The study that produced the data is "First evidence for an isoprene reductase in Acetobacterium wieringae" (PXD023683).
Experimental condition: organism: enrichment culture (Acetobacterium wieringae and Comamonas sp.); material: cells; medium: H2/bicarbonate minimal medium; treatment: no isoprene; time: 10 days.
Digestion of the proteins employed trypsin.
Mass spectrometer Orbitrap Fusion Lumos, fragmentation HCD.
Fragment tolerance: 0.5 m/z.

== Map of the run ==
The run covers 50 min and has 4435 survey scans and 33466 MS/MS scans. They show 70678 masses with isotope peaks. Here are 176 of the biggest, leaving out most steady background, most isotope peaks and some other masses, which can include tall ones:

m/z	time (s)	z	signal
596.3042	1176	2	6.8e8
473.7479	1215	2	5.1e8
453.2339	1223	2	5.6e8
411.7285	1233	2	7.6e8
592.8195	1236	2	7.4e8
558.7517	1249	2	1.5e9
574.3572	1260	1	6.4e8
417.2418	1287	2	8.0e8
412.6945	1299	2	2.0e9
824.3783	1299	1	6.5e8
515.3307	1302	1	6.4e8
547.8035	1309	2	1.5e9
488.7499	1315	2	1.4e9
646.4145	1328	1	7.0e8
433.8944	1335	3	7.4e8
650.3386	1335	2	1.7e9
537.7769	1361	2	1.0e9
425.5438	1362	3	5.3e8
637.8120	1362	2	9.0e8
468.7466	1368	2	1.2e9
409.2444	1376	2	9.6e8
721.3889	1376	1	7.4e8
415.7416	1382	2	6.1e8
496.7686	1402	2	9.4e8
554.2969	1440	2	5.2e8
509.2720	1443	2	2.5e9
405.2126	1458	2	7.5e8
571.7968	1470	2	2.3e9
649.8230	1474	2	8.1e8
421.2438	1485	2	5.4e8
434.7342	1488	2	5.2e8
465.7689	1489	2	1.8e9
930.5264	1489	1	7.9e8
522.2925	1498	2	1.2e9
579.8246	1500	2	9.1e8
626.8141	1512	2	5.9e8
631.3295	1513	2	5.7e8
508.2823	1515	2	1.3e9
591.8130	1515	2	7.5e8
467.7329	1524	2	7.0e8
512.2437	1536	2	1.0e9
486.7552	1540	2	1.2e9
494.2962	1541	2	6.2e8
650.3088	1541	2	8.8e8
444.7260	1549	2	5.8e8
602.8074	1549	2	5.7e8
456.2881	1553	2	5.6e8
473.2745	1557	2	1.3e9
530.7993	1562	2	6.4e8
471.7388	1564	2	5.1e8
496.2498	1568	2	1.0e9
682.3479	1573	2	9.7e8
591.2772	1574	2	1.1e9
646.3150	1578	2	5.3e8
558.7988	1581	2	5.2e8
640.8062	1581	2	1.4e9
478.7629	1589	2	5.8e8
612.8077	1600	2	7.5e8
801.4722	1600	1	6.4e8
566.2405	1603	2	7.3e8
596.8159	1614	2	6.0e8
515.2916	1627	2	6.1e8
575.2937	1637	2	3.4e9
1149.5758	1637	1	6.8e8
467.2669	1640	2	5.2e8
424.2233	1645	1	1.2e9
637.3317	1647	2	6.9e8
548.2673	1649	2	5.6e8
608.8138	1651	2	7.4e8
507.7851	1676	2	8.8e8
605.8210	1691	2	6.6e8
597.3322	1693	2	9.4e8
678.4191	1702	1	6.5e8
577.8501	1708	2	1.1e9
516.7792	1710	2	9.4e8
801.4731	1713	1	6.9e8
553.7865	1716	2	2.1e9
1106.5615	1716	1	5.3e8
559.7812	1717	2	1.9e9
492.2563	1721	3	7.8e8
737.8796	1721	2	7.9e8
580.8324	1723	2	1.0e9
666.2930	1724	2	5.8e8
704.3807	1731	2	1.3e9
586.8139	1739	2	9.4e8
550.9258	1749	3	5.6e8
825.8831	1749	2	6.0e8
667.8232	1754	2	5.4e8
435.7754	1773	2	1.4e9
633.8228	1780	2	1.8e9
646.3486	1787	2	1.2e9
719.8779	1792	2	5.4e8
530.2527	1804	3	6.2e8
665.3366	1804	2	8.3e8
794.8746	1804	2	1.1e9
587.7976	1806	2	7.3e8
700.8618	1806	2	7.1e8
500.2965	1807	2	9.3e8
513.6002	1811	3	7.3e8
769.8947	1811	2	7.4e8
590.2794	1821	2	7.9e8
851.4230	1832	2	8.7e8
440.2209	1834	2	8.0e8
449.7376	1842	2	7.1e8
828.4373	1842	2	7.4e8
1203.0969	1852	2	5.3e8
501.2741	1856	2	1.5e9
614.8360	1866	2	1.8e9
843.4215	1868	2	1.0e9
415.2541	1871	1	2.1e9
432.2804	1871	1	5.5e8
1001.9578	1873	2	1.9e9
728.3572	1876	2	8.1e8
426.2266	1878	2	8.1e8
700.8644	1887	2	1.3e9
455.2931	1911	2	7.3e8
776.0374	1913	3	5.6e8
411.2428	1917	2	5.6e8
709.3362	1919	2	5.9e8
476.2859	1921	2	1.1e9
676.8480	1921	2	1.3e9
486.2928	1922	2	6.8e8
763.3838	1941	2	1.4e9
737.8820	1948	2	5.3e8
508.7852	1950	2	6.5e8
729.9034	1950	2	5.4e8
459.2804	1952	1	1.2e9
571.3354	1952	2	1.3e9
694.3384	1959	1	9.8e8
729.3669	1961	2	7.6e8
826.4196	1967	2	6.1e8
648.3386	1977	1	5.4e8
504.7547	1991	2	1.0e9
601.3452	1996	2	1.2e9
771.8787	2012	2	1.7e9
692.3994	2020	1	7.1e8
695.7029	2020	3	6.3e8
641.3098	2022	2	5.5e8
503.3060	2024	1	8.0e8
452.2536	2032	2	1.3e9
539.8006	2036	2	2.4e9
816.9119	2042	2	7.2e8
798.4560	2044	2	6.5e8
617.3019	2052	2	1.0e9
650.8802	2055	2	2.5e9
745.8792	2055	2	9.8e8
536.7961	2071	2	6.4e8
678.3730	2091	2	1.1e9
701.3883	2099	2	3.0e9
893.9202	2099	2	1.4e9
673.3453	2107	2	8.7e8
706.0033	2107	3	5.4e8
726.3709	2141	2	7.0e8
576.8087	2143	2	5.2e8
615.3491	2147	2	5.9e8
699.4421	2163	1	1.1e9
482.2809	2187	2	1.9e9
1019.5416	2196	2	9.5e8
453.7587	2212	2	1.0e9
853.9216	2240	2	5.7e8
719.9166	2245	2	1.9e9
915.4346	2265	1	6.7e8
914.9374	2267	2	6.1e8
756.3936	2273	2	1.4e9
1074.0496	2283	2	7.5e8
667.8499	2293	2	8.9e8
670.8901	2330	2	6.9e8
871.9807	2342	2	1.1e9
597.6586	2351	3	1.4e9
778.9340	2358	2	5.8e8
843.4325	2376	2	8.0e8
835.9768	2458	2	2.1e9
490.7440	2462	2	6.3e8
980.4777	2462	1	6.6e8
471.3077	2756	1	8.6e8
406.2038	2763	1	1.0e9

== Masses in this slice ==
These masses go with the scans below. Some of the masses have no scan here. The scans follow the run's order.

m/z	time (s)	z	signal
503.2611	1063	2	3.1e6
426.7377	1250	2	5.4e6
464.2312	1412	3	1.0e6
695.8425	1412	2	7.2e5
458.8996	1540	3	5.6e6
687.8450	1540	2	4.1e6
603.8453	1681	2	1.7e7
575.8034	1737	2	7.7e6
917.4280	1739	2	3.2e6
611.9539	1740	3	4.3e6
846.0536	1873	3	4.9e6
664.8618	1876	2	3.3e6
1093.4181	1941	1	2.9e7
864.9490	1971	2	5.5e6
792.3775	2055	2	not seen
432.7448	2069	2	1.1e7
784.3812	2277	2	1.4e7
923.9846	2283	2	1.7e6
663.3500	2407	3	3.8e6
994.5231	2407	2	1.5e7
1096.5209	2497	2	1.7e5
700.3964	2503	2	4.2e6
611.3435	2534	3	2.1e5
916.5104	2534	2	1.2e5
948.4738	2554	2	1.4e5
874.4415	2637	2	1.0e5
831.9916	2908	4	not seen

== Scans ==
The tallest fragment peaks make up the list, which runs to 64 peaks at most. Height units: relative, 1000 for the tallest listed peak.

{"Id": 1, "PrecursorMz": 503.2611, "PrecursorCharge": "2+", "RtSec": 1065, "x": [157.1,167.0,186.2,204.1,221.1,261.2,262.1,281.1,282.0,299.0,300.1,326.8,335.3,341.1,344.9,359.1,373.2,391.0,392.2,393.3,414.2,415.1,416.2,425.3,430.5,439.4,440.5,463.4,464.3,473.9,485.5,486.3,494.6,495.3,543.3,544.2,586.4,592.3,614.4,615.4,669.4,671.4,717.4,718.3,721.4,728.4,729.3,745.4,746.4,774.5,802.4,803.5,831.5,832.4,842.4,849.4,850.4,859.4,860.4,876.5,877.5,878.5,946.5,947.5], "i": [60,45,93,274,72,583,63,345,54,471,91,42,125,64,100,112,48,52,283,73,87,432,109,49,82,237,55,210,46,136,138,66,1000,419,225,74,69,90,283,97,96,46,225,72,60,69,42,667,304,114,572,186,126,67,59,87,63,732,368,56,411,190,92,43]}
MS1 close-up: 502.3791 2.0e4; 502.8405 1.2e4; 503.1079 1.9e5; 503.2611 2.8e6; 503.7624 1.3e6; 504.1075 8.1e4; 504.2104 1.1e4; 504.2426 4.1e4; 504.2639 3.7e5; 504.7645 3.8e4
Marked peaks:
204.1: y2 +GK
261.2: y3 +G
392.2: y4 +M
463.4: y5 +A
592.3: y6 +E
721.4: y7 +E
849.4: y8 +K
425.3: y8²⁺
414.2: b3 +RKE
543.3: b4 +E
614.4: b5 +A
745.4: b6 +M
802.4: b7 +G
859.4: b8 +G
430.5: b8²⁺
186.2: y2-H2O
728.4: b6-NH3
842.4: b8-NH3
586.4: a5
717.4: a6
831.5: a8 or y8-H2O
494.6: prec-H2O²⁺
393.3: y4 M+1
464.3: y5 M+1
544.2: b4 M+1
615.4: b5 M+1
729.3: b6-NH3 M+1
746.4: b6 M+1
803.5: b7 M+1
860.4: b8 M+1
Assignment: RKEEAMGGK
P(correct): 0.99
Other candidates: none close

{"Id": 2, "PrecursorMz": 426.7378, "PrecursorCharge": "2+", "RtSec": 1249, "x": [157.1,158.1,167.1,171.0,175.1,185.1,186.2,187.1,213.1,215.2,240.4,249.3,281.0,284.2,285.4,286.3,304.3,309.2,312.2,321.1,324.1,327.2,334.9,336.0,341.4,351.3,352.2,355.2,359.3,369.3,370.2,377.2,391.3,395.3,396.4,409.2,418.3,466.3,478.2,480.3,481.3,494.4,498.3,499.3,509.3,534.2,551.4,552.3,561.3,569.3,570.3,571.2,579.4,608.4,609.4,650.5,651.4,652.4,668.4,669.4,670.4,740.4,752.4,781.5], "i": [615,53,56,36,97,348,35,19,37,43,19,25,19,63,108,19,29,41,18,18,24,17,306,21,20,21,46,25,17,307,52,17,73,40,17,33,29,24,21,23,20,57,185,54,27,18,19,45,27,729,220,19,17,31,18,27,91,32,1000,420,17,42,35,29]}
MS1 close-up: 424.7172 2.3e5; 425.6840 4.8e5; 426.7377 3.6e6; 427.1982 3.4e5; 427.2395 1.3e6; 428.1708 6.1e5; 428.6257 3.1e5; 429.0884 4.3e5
Marked peaks:
175.1: y1 +R
304.3: y2 +E
569.3: y5 +GHA
285.4: y5²⁺
668.4: y6 +V
334.9: y6²⁺
781.5: y7 +I
391.3: y7²⁺
185.1: b2 +AI
284.2: b3 +V
478.2: b5 +GH
494.4: y4-H2O
552.3: y5-NH3
651.4: y6-NH3
167.1: b2-H2O
157.1: a2
570.3: y5 M+1
652.4: y6-NH3 M+1
669.4: y6 M+1
Assignment: AIVGHAER
P(correct): 0.90
Other candidates: none close

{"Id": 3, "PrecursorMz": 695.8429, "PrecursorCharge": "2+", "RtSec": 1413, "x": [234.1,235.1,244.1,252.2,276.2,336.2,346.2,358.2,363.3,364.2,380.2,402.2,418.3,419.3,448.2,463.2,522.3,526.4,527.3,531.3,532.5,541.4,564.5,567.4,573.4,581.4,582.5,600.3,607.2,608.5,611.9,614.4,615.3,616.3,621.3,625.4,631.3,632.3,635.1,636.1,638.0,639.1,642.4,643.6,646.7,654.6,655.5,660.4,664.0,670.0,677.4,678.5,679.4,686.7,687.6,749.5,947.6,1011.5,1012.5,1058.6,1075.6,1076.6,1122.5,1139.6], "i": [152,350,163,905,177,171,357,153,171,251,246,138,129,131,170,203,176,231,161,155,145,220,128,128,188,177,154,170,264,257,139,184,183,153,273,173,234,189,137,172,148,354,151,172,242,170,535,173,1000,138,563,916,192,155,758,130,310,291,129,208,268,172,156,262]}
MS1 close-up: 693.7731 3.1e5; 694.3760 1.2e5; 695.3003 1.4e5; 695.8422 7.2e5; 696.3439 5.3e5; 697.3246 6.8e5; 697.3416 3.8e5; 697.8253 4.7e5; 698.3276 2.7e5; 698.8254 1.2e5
Marked peaks:
522.3: y4
621.3: y5 +V
749.5: y6 +K
1011.5: y8 +FD
1139.6: y9 +Q
639.1: y10²⁺ +H
252.2: b2 +NH
380.2: b3 +Q
642.4: b5 +FD
1122.5: y9-NH3
234.1: b2-H2O
235.1: b2-NH3
363.3: b3-NH3
1012.5: y8 M+1
Assignment: NHQFDKVEM(ox)VK
P(correct): 0.99
Other candidates: none close

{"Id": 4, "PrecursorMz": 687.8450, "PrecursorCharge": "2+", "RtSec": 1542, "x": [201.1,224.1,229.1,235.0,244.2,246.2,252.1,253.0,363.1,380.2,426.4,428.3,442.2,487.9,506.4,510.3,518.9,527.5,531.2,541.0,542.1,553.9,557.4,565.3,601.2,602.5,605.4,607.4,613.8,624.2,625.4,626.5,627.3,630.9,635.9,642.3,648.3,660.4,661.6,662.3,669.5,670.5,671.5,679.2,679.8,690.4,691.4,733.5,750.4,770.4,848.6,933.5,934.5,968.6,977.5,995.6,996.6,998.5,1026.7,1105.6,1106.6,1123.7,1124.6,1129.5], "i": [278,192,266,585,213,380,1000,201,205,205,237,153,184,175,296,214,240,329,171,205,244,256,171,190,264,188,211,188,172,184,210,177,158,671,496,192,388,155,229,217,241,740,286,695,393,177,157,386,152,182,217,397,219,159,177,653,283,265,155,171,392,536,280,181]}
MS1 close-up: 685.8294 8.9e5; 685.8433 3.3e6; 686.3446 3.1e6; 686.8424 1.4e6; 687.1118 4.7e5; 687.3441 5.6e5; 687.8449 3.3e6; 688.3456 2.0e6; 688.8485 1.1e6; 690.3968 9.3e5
Compared with scan 3, this peptide measures about 16.00 Da lighter. Recurring here: scan 3's b2, b3 and b5. Shifted by that mass: that scan's y4 to 506.4, y5 to 605.4, y6 to 733.5, y8 to 995.6, y9 to 1123.7.
Marked peaks:
246.2: y2 +VK
506.4: y4 +EM
605.4: y5 +V
733.5: y6 +K
848.6: y7 +D
995.6: y8 +F
1123.7: y9 +Q
630.9: y10²⁺ +H
252.1: b2 +NH
380.2: b3 +Q
642.3: b5 +FD
770.4: b6 +K
998.5: b8 +VE
1129.5: b9 +M
1105.6: y9-H2O
1106.6: y9-NH3
363.1: b3-NH3
510.3: b4-NH3
625.4: b5-NH3
224.1: a2
679.2: prec-H2O²⁺
996.6: y8 M+1
1124.6: y9 M+1
Assignment: NHQFDKVEMVK
P(correct): 0.99
Other candidates: none close

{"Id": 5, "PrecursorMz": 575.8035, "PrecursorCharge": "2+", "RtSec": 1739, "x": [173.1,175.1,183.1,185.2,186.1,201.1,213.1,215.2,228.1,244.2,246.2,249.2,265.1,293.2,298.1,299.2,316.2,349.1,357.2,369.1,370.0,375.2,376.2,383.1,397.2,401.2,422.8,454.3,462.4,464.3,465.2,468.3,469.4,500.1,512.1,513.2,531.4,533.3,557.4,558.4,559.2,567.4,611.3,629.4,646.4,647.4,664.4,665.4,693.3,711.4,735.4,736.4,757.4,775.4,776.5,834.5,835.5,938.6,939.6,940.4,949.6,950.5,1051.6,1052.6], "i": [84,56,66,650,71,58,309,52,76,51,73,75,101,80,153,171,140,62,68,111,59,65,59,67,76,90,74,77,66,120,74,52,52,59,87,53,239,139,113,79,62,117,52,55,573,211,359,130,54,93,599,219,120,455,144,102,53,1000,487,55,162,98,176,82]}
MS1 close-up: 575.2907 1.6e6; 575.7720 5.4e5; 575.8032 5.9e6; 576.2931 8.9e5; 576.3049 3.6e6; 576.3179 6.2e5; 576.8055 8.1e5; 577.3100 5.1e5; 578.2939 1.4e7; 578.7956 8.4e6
Marked peaks:
246.2: y2 +VK
375.2: y3 +E
531.4: y5 +GV
646.4: y6 +N(deam)
775.4: y7 +E
938.6: y8 +Y
1051.6: y9 +L
213.1: b2 +VL
776.5: b7
357.2: y3-H2O
629.4: y6-NH3
757.4: y7-H2O
185.2: a2
647.4: y6 M+1
939.6: y8 M+1
1052.6: y9 M+1
Assignment: VLYEN(deam)GVEVK
P(correct): 0.99
Other candidates: none close

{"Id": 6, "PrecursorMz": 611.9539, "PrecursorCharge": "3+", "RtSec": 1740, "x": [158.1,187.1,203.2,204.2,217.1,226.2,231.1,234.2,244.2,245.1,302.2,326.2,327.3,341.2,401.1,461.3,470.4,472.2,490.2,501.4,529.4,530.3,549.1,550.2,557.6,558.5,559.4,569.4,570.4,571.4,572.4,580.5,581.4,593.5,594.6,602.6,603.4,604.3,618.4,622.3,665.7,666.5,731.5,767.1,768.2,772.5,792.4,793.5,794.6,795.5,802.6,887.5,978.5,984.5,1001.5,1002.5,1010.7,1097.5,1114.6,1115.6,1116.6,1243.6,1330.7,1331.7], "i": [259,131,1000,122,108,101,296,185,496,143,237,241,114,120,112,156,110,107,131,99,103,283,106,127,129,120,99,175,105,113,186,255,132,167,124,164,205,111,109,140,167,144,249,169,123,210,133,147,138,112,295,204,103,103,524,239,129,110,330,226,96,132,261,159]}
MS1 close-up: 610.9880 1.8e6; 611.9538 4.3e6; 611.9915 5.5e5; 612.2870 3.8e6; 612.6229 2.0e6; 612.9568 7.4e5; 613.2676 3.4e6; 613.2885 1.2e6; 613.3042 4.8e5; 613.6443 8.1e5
Marked peaks:
234.2: y2 +SK
461.3: y4 +NI
772.5: y7 +SSH
887.5: y8 +D
1001.5: y9 +N
501.4: y9²⁺
1114.6: y10 +I
1243.6: y11 +E
622.3: y11²⁺
1330.7: y12 +S
665.7: y12²⁺
731.5: y13²⁺ +M
767.1: y14²⁺ +A
802.6: y15²⁺ +A
231.1: b2 +MV
302.2: b3 +A
984.5: y9-NH3
1097.5: y10-NH3
793.5: y15-H2O²⁺
203.2: a2
1002.5: y9 M+1
1115.6: y10 M+1
1331.7: y12 M+1
Assignment: MVAAMSEINDSSHNISK
P(correct): 0.99
Other candidates: none close

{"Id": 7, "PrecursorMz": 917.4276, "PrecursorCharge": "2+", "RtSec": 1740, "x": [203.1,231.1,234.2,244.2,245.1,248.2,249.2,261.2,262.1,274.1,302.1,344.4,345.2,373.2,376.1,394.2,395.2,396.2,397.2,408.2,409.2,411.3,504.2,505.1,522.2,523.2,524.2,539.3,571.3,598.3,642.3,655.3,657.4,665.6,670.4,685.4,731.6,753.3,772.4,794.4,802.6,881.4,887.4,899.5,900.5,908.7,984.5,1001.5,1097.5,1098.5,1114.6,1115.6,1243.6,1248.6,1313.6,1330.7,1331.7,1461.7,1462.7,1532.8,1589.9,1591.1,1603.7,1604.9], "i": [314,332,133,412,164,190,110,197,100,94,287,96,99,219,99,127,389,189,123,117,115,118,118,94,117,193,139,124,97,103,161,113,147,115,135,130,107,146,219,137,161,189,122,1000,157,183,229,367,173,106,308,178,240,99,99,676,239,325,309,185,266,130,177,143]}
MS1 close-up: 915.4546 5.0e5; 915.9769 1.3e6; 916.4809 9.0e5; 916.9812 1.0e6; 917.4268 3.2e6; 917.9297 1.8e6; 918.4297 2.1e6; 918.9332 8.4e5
Same neutral mass as scan 6, at another charge and at about the same time. Shared peaks include scan 6's y7, y8, y9, y10, y11, y12, y13²⁺ and y15²⁺.
Marked peaks:
234.2: y2 +SK
598.3: y5 +HNI
685.4: y6 +S
772.4: y7 +S
887.4: y8 +D
1001.5: y9 +N
1114.6: y10 +I
1243.6: y11 +E
1330.7: y12 +S
1461.7: y13 +M
731.6: y13²⁺
1532.8: y14 +A
1603.7: y15 +A
802.6: y15²⁺
231.1: b2 +MV
302.1: b3 +A
373.2: b4 +A
504.2: b5 +M
984.5: y9-NH3
1313.6: y12-NH3
203.1: a2
274.1: a3
345.2: a4
908.7: prec-H2O²⁺
1115.6: y10 M+1
1331.7: y12 M+1
1462.7: y13 M+1
1604.9: y15 M+1
Assignment: MVAAMSEINDSSHNISK
P(correct): 0.99
Other candidates: none close

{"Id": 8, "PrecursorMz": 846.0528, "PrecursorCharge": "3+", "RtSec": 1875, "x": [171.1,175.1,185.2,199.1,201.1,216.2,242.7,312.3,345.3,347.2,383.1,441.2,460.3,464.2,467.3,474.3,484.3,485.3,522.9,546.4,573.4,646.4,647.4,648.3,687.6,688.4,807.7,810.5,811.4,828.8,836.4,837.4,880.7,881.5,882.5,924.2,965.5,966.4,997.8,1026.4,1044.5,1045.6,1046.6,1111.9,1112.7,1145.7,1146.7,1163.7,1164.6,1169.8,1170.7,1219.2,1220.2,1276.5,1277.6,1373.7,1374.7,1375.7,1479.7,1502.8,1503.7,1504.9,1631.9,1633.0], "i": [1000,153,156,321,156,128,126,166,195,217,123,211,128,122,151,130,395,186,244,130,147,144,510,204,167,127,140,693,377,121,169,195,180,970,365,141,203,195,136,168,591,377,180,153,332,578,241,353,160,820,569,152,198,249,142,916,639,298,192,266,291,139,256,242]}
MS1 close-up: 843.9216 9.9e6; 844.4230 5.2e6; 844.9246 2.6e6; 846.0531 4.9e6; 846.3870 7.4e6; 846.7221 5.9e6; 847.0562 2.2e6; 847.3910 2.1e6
Marked peaks:
175.1: y1 +R
347.2: y3 +AT
484.3: y4 +H
242.7: y4²⁺
647.4: y5 +Y
810.5: y6 +Y
881.5: y7 +A
441.2: y7²⁺
1044.5: y8 +Y
522.9: y8²⁺
1145.7: y9 +T
1276.5: y10 +M
1373.7: y11 +P
1502.8: y12 +E
1631.9: y13 +E
880.7: y14²⁺ +K
924.2: y15²⁺ +S
997.8: y16²⁺ +F
1026.4: y17²⁺ +G
1111.9: y19²⁺ +GD
1169.8: y20²⁺ +D
1219.2: y21²⁺ +V
199.1: b2 +VV
1163.7: b11
828.8: b15²⁺
467.3: y4-NH3
171.1: a2
573.4: y9²⁺ or b11-H2O²⁺
687.6: y11²⁺ or b13-H2O²⁺
648.3: y5 M+1
811.4: y6 M+1
882.5: y7 M+1
1045.6: y8 M+1
1146.7: y9 M+1
1164.6: b11 M+1
1277.6: y10 M+1
1374.7: y11 M+1
1503.7: y12 M+1
1633.0: y13 M+1
Assignment: VVDGDGFSKEEPMTYAYYHATR
P(correct): 0.99
Other candidates: none close

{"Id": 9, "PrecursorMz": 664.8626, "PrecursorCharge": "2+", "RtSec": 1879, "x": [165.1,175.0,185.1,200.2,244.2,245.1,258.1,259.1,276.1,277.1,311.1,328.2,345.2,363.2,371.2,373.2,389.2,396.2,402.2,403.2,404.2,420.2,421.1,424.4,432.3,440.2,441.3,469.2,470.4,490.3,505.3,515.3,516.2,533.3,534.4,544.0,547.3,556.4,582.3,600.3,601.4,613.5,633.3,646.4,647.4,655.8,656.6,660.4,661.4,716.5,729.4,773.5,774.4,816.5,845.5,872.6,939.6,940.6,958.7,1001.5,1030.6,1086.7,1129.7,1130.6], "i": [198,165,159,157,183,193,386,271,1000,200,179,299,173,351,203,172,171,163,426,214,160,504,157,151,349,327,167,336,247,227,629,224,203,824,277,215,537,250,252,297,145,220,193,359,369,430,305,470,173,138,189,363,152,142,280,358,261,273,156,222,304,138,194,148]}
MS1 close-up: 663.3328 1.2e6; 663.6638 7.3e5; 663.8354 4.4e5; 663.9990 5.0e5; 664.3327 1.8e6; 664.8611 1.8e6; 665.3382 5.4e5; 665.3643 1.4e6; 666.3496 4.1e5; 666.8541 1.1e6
Marked peaks:
175.0: y1 +R
432.3: y4 +GLS
547.3: y5 +N(deam)
660.4: y6 +I
773.5: y7 +L
872.6: y8 +V
1001.5: y9 +E
1129.7: y10 +Q
200.2: b2 +QA
328.2: b3 +Q
244.2: y2-H2O
245.1: y2-NH3
311.1: b3-NH3
440.2: b4-NH3
556.4: b5 or y10-H2O²⁺
655.8: prec-H2O²⁺
661.4: y6 M+1
774.4: y7 M+1
1130.6: y10 M+1
Assignment: QAQEVLIN(deam)GLSR
P(correct): 0.98
Other candidates: none close

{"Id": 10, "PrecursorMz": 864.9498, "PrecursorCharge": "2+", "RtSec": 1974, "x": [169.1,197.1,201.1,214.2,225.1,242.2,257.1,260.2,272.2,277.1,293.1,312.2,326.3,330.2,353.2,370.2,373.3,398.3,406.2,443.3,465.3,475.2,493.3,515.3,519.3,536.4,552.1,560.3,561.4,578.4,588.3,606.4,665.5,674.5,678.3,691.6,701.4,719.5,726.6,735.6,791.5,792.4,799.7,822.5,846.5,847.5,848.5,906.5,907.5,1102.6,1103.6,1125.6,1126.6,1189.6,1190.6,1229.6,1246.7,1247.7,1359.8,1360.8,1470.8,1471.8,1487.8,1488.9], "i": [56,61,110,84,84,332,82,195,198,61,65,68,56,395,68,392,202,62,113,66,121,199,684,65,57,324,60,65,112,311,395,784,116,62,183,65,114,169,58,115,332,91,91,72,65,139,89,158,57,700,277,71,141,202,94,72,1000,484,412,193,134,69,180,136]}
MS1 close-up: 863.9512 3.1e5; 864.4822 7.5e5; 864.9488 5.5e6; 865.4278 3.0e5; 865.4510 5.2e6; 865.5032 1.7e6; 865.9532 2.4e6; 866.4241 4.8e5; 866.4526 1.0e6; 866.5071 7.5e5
Marked peaks:
272.2: y2 +PR
515.3: y4 +NE
678.3: y5 +Y
791.5: y6 +I
906.5: y7 +D
1102.6: y9 +PV
552.1: y9²⁺
1189.6: y10 +S
1246.7: y11 +G
1359.8: y12 +I
1487.8: y13 +Q
242.2: b2 +IQ
370.2: b3 +Q
1229.6: y11-NH3
1470.8: y13-NH3
735.6: y13-H2O²⁺
799.7: y14-H2O²⁺
225.1: b2-NH3
353.2: b3-NH3
465.3: b4-H2O
214.2: a2
792.4: y6 M+1
907.5: y7 M+1
1103.6: y9 M+1
1190.6: y10 M+1
1247.7: y11 M+1
1360.8: y12 M+1
1471.8: y13-NH3 M+1
1488.9: y13 M+1
Assignment: IQQIGSPVDIYNEPR
P(correct): 0.99
Other candidates: none close

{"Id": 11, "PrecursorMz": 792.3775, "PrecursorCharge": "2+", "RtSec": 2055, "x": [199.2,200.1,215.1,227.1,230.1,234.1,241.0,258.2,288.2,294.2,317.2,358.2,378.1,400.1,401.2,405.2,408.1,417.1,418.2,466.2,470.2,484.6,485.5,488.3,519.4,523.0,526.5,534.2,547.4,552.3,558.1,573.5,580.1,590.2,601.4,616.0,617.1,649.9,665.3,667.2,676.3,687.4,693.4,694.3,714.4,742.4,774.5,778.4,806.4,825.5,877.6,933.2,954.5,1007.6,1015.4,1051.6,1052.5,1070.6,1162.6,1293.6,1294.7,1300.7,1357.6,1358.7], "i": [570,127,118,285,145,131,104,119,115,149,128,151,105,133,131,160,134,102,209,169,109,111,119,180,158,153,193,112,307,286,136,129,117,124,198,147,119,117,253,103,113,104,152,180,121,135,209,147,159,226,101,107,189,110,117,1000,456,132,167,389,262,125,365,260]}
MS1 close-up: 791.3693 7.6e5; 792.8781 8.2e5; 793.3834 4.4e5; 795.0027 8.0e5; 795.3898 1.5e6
Marked peaks:
294.2: y2 +M(ox)K
552.3: y4 +EE
665.3: y5 +I
778.4: y6 +I
1070.6: y8 +YE
1300.7: y10 +DD
1357.6: y11 +G
227.1: b2 +LL
806.4: b7
405.2: y3-H2O
534.2: y4-H2O
199.2: a2
1358.7: y11 M+1
Assignment: LLGDDYEIIEEM(ox)K
P(correct): 0.99
Other candidates: none close

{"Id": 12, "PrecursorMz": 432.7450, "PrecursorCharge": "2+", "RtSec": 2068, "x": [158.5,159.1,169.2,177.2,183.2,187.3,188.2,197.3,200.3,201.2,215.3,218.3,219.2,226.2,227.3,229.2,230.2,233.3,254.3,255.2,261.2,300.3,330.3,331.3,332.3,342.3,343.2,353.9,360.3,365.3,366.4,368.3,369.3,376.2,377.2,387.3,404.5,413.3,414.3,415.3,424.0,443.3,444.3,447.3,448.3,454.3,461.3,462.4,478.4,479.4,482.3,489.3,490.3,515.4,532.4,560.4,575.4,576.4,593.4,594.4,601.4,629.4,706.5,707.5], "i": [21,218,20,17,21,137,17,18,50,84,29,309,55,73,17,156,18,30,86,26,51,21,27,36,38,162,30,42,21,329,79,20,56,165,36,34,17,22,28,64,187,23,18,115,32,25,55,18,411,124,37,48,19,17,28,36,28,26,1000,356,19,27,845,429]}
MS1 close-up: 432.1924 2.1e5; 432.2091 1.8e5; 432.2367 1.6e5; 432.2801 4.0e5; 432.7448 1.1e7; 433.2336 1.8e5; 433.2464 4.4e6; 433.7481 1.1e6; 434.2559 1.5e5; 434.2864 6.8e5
Marked peaks:
218.3: y2 +AK
365.3: y3 +F
478.4: y4 +L
593.4: y5 +D
706.5: y6 +L
159.1: b2 +GT
387.3: b4 +LD
200.3: y2-H2O
201.2: y2-NH3
461.3: y4-NH3
575.4: y5-H2O
254.3: b3-H2O
369.3: b4-H2O
482.3: b5-H2O
629.4: b6-H2O
424.0: prec-H2O²⁺
366.4: y3 M+1
462.4: y4-NH3 M+1
479.4: y4 M+1
594.4: y5 M+1
707.5: y6 M+1
Assignment: GTLDLFAK
P(correct): 0.99
Other candidates: none close

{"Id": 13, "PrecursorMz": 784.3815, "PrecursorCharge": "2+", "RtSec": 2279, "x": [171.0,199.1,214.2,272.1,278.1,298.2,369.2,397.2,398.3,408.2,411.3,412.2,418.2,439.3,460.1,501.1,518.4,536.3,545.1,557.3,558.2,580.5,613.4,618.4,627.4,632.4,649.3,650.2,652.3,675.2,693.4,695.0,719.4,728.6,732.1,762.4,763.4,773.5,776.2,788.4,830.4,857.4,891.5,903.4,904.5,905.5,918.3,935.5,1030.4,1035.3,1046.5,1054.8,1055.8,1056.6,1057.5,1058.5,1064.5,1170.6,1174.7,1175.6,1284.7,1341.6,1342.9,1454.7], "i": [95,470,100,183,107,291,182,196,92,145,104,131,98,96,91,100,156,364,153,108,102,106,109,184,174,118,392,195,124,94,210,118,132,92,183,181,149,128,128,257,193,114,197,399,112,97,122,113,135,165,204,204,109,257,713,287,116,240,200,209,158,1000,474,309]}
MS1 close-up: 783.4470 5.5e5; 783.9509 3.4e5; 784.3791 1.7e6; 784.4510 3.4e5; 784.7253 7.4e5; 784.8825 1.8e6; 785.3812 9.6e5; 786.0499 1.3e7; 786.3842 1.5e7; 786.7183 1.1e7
Against scan 11, the neutral mass is about 15.99 Da lighter. Shifted by that mass: that scan's y2 to 278.1, y4 to 536.3, y5 to 649.3, y6 to 762.4, y10 to 1284.7.
Marked peaks:
278.1: y2 +MK
536.3: y4 +EE
649.3: y5 +I
762.4: y6 +I
891.5: y7 +E
1284.7: y10 +DDY
1341.6: y11 +G
1454.7: y12 +L
788.4: b7-H2O
199.1: a2
650.2: y5 M+1
Assignment: LLGDDYEIIEEMK
P(correct): 0.99
Other candidates: none close

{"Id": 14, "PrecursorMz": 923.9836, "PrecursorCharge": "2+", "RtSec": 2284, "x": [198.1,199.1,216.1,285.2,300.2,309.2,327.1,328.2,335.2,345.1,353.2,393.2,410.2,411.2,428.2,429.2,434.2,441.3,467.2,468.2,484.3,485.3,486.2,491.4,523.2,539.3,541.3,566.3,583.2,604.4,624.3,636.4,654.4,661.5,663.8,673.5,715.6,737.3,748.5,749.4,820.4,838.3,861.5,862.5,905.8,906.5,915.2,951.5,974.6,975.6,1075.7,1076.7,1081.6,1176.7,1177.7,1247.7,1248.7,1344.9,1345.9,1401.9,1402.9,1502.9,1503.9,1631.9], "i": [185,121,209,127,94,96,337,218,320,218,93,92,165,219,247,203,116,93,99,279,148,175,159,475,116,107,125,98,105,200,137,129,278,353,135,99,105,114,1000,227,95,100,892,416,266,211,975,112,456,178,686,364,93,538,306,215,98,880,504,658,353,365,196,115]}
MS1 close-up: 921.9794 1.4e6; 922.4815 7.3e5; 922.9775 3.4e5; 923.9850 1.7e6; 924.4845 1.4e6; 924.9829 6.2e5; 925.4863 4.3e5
Marked peaks:
335.2: y3 +GMK
434.2: y4 +V
491.4: y5 +G
604.4: y6 +L
661.5: y7 +G
748.5: y8 +S
861.5: y9 +I
974.6: y10 +I
1075.7: y11 +T
1176.7: y12 +T
1247.7: y13 +A
1344.9: y14 +P
1401.9: y15 +G
1502.9: y16 +T
1631.9: y17 +E
216.1: b2 +QS
345.1: b3 +E
198.1: b2-H2O
327.1: b3-H2O
428.2: b4-H2O
485.3: b5-H2O
583.2: b6-NH3
654.4: b7-NH3
1081.6: b11-H2O
915.2: prec-H2O²⁺
749.4: y8 M+1
862.5: y9 M+1
975.6: y10 M+1
1076.7: y11 M+1
1177.7: y12 M+1
1248.7: y13 M+1
1345.9: y14 M+1
1402.9: y15 M+1
1503.9: y16 M+1
Assignment: QSETGPATTIISGLGVGMK
P(correct): 0.99
Other candidates: none close

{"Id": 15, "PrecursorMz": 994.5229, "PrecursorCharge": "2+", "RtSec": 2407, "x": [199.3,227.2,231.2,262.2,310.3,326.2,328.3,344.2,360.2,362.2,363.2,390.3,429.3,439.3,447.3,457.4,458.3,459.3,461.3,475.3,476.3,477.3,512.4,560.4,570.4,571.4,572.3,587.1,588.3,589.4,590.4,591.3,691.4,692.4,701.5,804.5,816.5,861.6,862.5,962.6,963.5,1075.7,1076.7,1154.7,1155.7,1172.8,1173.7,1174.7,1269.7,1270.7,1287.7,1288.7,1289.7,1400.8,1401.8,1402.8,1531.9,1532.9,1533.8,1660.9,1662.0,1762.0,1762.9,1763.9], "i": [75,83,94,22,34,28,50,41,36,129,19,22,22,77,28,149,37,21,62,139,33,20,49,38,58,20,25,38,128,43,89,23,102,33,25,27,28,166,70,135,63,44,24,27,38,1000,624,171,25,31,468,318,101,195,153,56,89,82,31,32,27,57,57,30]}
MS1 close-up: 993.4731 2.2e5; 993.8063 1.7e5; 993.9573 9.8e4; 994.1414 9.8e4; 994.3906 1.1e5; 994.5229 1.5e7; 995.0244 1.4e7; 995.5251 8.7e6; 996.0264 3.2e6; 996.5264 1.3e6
Marked peaks:
262.2: y2 +SR
390.3: y3 +Q
461.3: y4 +A
590.4: y5 +E
691.4: y6 +T
804.5: y7 +I
861.6: y8 +G
962.6: y9 +T
1075.7: y10 +L
1172.8: y11 +P
587.1: y11²⁺
1287.7: y12 +D
1400.8: y13 +I
1531.9: y14 +M
1660.9: y15 +E
1762.0: y16 +T
227.2: b2 +II
328.3: b3 +T
457.4: b4 +E
588.3: b5 +M
701.5: b6 +I
816.5: b7 +D
572.3: y5-H2O
1154.7: y11-H2O
1155.7: y11-NH3
1269.7: y12-H2O
1270.7: y12-NH3
310.3: b3-H2O
439.3: b4-H2O
570.4: b5-H2O
199.3: a2
429.3: a4
560.4: a5
458.3: b4 M+1
589.4: b5 M+1
591.3: y5 M+1
692.4: y6 M+1
862.5: y8 M+1
963.5: y9 M+1
1076.7: y10 M+1
1173.7: y11 M+1
1288.7: y12 M+1
1401.8: y13 M+1
1532.9: y14 M+1
1662.0: y15 M+1
1762.9: y16 M+1
Assignment: IITEMIDPLTGITEAQSR
P(correct): 0.99
Other candidates: none close

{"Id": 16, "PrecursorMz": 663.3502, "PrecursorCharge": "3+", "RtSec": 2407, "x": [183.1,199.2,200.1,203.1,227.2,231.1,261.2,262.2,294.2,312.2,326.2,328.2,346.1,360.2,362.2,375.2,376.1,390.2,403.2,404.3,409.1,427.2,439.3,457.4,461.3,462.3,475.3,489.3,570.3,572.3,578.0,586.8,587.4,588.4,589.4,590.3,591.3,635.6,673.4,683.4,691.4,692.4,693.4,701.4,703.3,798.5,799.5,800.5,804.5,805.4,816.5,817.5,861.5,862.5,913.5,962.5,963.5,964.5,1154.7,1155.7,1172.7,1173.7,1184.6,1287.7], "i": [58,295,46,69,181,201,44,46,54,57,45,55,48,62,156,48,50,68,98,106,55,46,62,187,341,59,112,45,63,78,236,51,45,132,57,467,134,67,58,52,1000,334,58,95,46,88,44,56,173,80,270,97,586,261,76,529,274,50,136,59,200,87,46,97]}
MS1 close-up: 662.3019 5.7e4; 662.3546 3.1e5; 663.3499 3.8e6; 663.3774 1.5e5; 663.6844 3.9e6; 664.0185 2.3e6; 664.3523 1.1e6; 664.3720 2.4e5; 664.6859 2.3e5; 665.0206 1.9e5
The same neutral mass as scan 15, in a different charge state and at about the same time. Shared peaks include scan 15's y5, y6, y7, y8, y9, y11, y11²⁺ and y12.
Marked peaks:
262.2: y2 +SR
390.2: y3 +Q
461.3: y4 +A
231.1: y4²⁺
590.3: y5 +E
691.4: y6 +T
804.5: y7 +I
861.5: y8 +G
962.5: y9 +T
1172.7: y11 +PL
586.8: y11²⁺
1287.7: y12 +D
227.2: b2 +II
328.2: b3 +T
457.4: b4 +E
588.4: b5 +M
701.4: b6 +I
816.5: b7 +D
913.5: b8 +P
1184.6: b11 +LTG
572.3: y5-H2O
1154.7: y11-H2O
578.0: y11-H2O²⁺
439.3: b4-H2O
570.3: b5-H2O
683.4: b6-H2O
798.5: b7-H2O
199.2: a2
462.3: y4 M+1
589.4: b5 M+1
591.3: y5 M+1
692.4: y6 M+1
799.5: b7-H2O M+1
805.4: y7 M+1
817.5: b7 M+1
862.5: y8 M+1
963.5: y9 M+1
1173.7: y11 M+1
Assignment: IITEMIDPLTGITEAQSR
P(correct): 0.99
Other candidates: none close

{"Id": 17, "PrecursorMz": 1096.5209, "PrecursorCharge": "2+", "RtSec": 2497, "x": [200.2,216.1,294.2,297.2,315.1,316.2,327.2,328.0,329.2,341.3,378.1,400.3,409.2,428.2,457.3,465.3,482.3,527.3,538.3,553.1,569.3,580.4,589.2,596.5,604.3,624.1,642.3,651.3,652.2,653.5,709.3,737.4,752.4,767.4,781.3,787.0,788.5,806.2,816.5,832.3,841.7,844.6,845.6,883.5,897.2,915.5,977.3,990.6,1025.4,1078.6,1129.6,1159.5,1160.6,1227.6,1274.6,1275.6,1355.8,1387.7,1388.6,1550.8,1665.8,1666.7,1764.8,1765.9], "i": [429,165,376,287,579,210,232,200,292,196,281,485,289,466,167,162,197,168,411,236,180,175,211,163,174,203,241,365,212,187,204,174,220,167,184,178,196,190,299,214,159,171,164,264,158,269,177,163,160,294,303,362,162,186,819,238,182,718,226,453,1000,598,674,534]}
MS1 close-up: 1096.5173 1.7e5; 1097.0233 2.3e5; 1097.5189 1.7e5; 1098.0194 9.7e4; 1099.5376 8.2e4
Marked peaks:
294.2: y2 +FK
409.2: y3 +D
538.3: y4 +E
651.3: y5 +L
752.4: y6 +T
915.5: y7 +Y
1159.5: y9 +ED
580.4: y9²⁺
1274.6: y10 +D
1387.7: y11 +L
1550.8: y12 +Y
1665.8: y13 +D
1764.8: y14 +V
315.1: b3 +VTN
428.2: b4 +I
527.3: b5 +V
642.3: b6 +D
297.2: b3-H2O
788.5: b7-NH3
400.3: a4
1160.6: y9 M+1
1275.6: y10 M+1
1388.6: y11 M+1
1666.7: y13 M+1
1765.9: y14 M+1
Assignment: VTNIVDYLDEDYTLEDFK
P(correct): 0.99
Other candidates: none close

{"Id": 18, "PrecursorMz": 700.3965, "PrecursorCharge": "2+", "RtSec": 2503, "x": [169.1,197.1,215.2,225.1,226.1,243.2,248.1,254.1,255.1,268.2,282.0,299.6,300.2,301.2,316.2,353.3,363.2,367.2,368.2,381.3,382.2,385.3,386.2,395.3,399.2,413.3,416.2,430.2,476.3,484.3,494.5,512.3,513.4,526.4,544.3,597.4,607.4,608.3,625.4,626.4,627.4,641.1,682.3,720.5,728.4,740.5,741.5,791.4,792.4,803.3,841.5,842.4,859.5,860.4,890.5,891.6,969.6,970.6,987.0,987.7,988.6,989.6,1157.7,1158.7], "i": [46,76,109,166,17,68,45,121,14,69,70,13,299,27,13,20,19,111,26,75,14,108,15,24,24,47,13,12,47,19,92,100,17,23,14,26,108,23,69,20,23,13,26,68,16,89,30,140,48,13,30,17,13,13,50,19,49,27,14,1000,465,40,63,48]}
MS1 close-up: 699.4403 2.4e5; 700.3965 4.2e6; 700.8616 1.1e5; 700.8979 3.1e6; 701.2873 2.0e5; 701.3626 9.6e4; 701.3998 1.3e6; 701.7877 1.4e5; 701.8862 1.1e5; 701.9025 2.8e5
Marked peaks:
248.1: y2 +TK
363.2: y3 +D
476.3: y4 +L
607.4: y5 +M
720.5: y6 +I
791.4: y7 +A
890.5: y8 +V
987.7: y9 +P
494.5: y9²⁺
1157.7: y11 +GI
243.2: b2 +EL
300.2: b3 +G
413.3: b4 +I
969.6: y9-H2O
225.1: b2-H2O
282.0: b3-H2O
395.3: b4-H2O
215.2: a2
385.3: a4
608.3: y5 M+1
792.4: y7 M+1
891.6: y8 M+1
988.6: y9 M+1
1158.7: y11 M+1
Assignment: ELGIPVAIMLDTK
P(correct): 0.99
Other candidates: none close

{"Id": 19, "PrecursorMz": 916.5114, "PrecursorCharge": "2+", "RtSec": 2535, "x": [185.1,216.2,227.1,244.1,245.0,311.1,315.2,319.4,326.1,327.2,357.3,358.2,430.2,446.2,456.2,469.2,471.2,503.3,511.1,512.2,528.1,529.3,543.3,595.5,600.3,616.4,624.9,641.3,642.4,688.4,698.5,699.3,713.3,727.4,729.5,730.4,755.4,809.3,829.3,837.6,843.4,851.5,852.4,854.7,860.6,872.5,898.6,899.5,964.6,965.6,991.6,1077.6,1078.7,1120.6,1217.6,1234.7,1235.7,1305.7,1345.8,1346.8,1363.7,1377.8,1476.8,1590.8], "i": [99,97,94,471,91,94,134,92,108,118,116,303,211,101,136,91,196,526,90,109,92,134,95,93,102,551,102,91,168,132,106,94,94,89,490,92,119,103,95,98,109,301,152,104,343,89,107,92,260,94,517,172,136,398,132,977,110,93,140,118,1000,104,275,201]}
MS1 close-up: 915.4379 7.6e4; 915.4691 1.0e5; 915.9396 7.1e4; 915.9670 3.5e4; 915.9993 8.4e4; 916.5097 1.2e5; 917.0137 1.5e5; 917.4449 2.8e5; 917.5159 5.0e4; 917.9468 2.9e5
Marked peaks:
688.4: y7
851.5: y8 +Y
964.6: y9 +I
1077.6: y10 +I
1305.7: y12 +DI
327.2: b3 +IVN
456.2: b4 +E
642.4: b6 +AD
755.4: b7 +I
543.3: y5-NH3
600.3: y6-NH3
185.1: a2
727.4: a7
852.4: y8 M+1
965.6: y9 M+1
1078.7: y10 M+1
Assignment: IVNEADIIIYAGSLVNK
P(correct): 0.99
Other candidates: none close

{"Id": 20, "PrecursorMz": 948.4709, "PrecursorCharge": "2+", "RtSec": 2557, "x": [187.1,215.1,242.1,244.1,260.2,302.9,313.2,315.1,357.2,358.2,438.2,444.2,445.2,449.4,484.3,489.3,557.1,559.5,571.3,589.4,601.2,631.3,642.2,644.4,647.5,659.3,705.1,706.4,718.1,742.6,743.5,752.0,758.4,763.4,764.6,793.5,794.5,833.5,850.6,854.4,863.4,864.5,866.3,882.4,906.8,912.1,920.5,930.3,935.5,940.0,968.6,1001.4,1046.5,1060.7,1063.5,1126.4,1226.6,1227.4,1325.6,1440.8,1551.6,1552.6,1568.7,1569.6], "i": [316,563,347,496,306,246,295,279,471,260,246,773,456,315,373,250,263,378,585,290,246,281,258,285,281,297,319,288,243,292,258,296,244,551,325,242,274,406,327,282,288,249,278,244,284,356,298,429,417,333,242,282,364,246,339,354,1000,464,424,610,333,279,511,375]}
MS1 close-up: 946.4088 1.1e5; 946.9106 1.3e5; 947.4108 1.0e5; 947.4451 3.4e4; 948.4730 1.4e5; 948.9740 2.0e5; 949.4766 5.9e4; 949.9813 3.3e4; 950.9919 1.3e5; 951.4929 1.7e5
Marked peaks:
260.2: y2 +KL
444.2: y4 +PS
559.5: y5 +D
706.4: y6 +F
763.4: y7 +G
935.5: y9 +AT
1063.5: y10 +Q
1226.6: y11 +Y
1325.6: y12 +V
1440.8: y13 +D
1568.7: y14 +Q
215.1: b2 +DV
571.3: b5 +IQD
833.5: b7 +VY
242.1: y2-H2O
438.2: b4-H2O
187.1: a2
642.2: a6
764.6: y7 M+1
1227.4: y11 M+1
1569.6: y14 M+1
Assignment: DVIQDVYQATGFDPSKL
P(correct): 0.99
Other candidates: none close

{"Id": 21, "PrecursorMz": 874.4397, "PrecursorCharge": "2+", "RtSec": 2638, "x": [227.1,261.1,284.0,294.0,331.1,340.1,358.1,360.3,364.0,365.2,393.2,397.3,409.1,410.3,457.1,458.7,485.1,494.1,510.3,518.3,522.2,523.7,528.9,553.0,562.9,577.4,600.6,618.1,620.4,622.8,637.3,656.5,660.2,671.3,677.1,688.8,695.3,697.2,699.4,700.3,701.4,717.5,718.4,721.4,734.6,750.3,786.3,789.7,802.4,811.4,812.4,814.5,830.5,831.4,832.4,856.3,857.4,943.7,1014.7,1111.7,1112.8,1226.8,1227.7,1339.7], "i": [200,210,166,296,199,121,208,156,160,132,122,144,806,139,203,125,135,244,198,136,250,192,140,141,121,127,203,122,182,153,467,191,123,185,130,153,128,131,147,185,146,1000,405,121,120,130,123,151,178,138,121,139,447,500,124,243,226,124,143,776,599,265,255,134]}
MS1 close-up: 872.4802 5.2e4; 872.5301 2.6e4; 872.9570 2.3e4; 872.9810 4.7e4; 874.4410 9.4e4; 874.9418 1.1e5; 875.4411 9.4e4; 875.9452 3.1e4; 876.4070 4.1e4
Marked peaks: none
Assignment: no confident match

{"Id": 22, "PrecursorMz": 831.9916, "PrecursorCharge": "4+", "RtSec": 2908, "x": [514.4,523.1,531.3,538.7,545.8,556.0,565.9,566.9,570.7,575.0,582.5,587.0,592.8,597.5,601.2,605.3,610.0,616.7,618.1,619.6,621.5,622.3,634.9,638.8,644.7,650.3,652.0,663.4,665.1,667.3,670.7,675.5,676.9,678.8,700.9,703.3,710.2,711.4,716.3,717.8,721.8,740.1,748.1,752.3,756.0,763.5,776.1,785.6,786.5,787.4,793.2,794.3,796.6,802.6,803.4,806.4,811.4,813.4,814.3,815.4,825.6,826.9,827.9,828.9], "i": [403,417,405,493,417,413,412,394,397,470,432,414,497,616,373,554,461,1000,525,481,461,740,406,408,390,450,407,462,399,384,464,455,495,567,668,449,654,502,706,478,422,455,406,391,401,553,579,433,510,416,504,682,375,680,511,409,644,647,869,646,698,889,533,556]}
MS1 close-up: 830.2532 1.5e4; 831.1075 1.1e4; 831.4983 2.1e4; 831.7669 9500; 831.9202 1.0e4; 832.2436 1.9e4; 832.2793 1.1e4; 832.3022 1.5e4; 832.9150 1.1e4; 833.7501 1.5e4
Marked peaks: none
Assignment: no confident match

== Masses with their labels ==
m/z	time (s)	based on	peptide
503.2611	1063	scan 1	RKEEAMGGK
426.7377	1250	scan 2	AIVGHAER
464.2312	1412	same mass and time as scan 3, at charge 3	NHQFDKVEM(ox)VK
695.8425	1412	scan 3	NHQFDKVEM(ox)VK
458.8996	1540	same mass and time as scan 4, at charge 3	NHQFDKVEMVK
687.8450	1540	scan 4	NHQFDKVEMVK
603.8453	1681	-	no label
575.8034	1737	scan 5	VLYEN(deam)GVEVK
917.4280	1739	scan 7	MVAAMSEINDSSHNISK
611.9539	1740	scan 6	MVAAMSEINDSSHNISK
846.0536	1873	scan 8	VVDGDGFSKEEPMTYAYYHATR
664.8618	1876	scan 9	QAQEVLIN(deam)GLSR
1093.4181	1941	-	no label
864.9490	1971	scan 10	IQQIGSPVDIYNEPR
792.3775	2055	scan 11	LLGDDYEIIEEM(ox)K
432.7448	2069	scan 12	GTLDLFAK
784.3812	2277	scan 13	LLGDDYEIIEEMK
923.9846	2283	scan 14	QSETGPATTIISGLGVGMK
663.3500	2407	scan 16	IITEMIDPLTGITEAQSR
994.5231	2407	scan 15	IITEMIDPLTGITEAQSR
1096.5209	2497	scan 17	VTNIVDYLDEDYTLEDFK
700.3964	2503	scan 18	ELGIPVAIMLDTK
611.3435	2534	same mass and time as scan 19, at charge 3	IVNEADIIIYAGSLVNK
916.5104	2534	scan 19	IVNEADIIIYAGSLVNK
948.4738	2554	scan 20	DVIQDVYQATGFDPSKL
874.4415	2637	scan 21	no label
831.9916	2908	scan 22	no label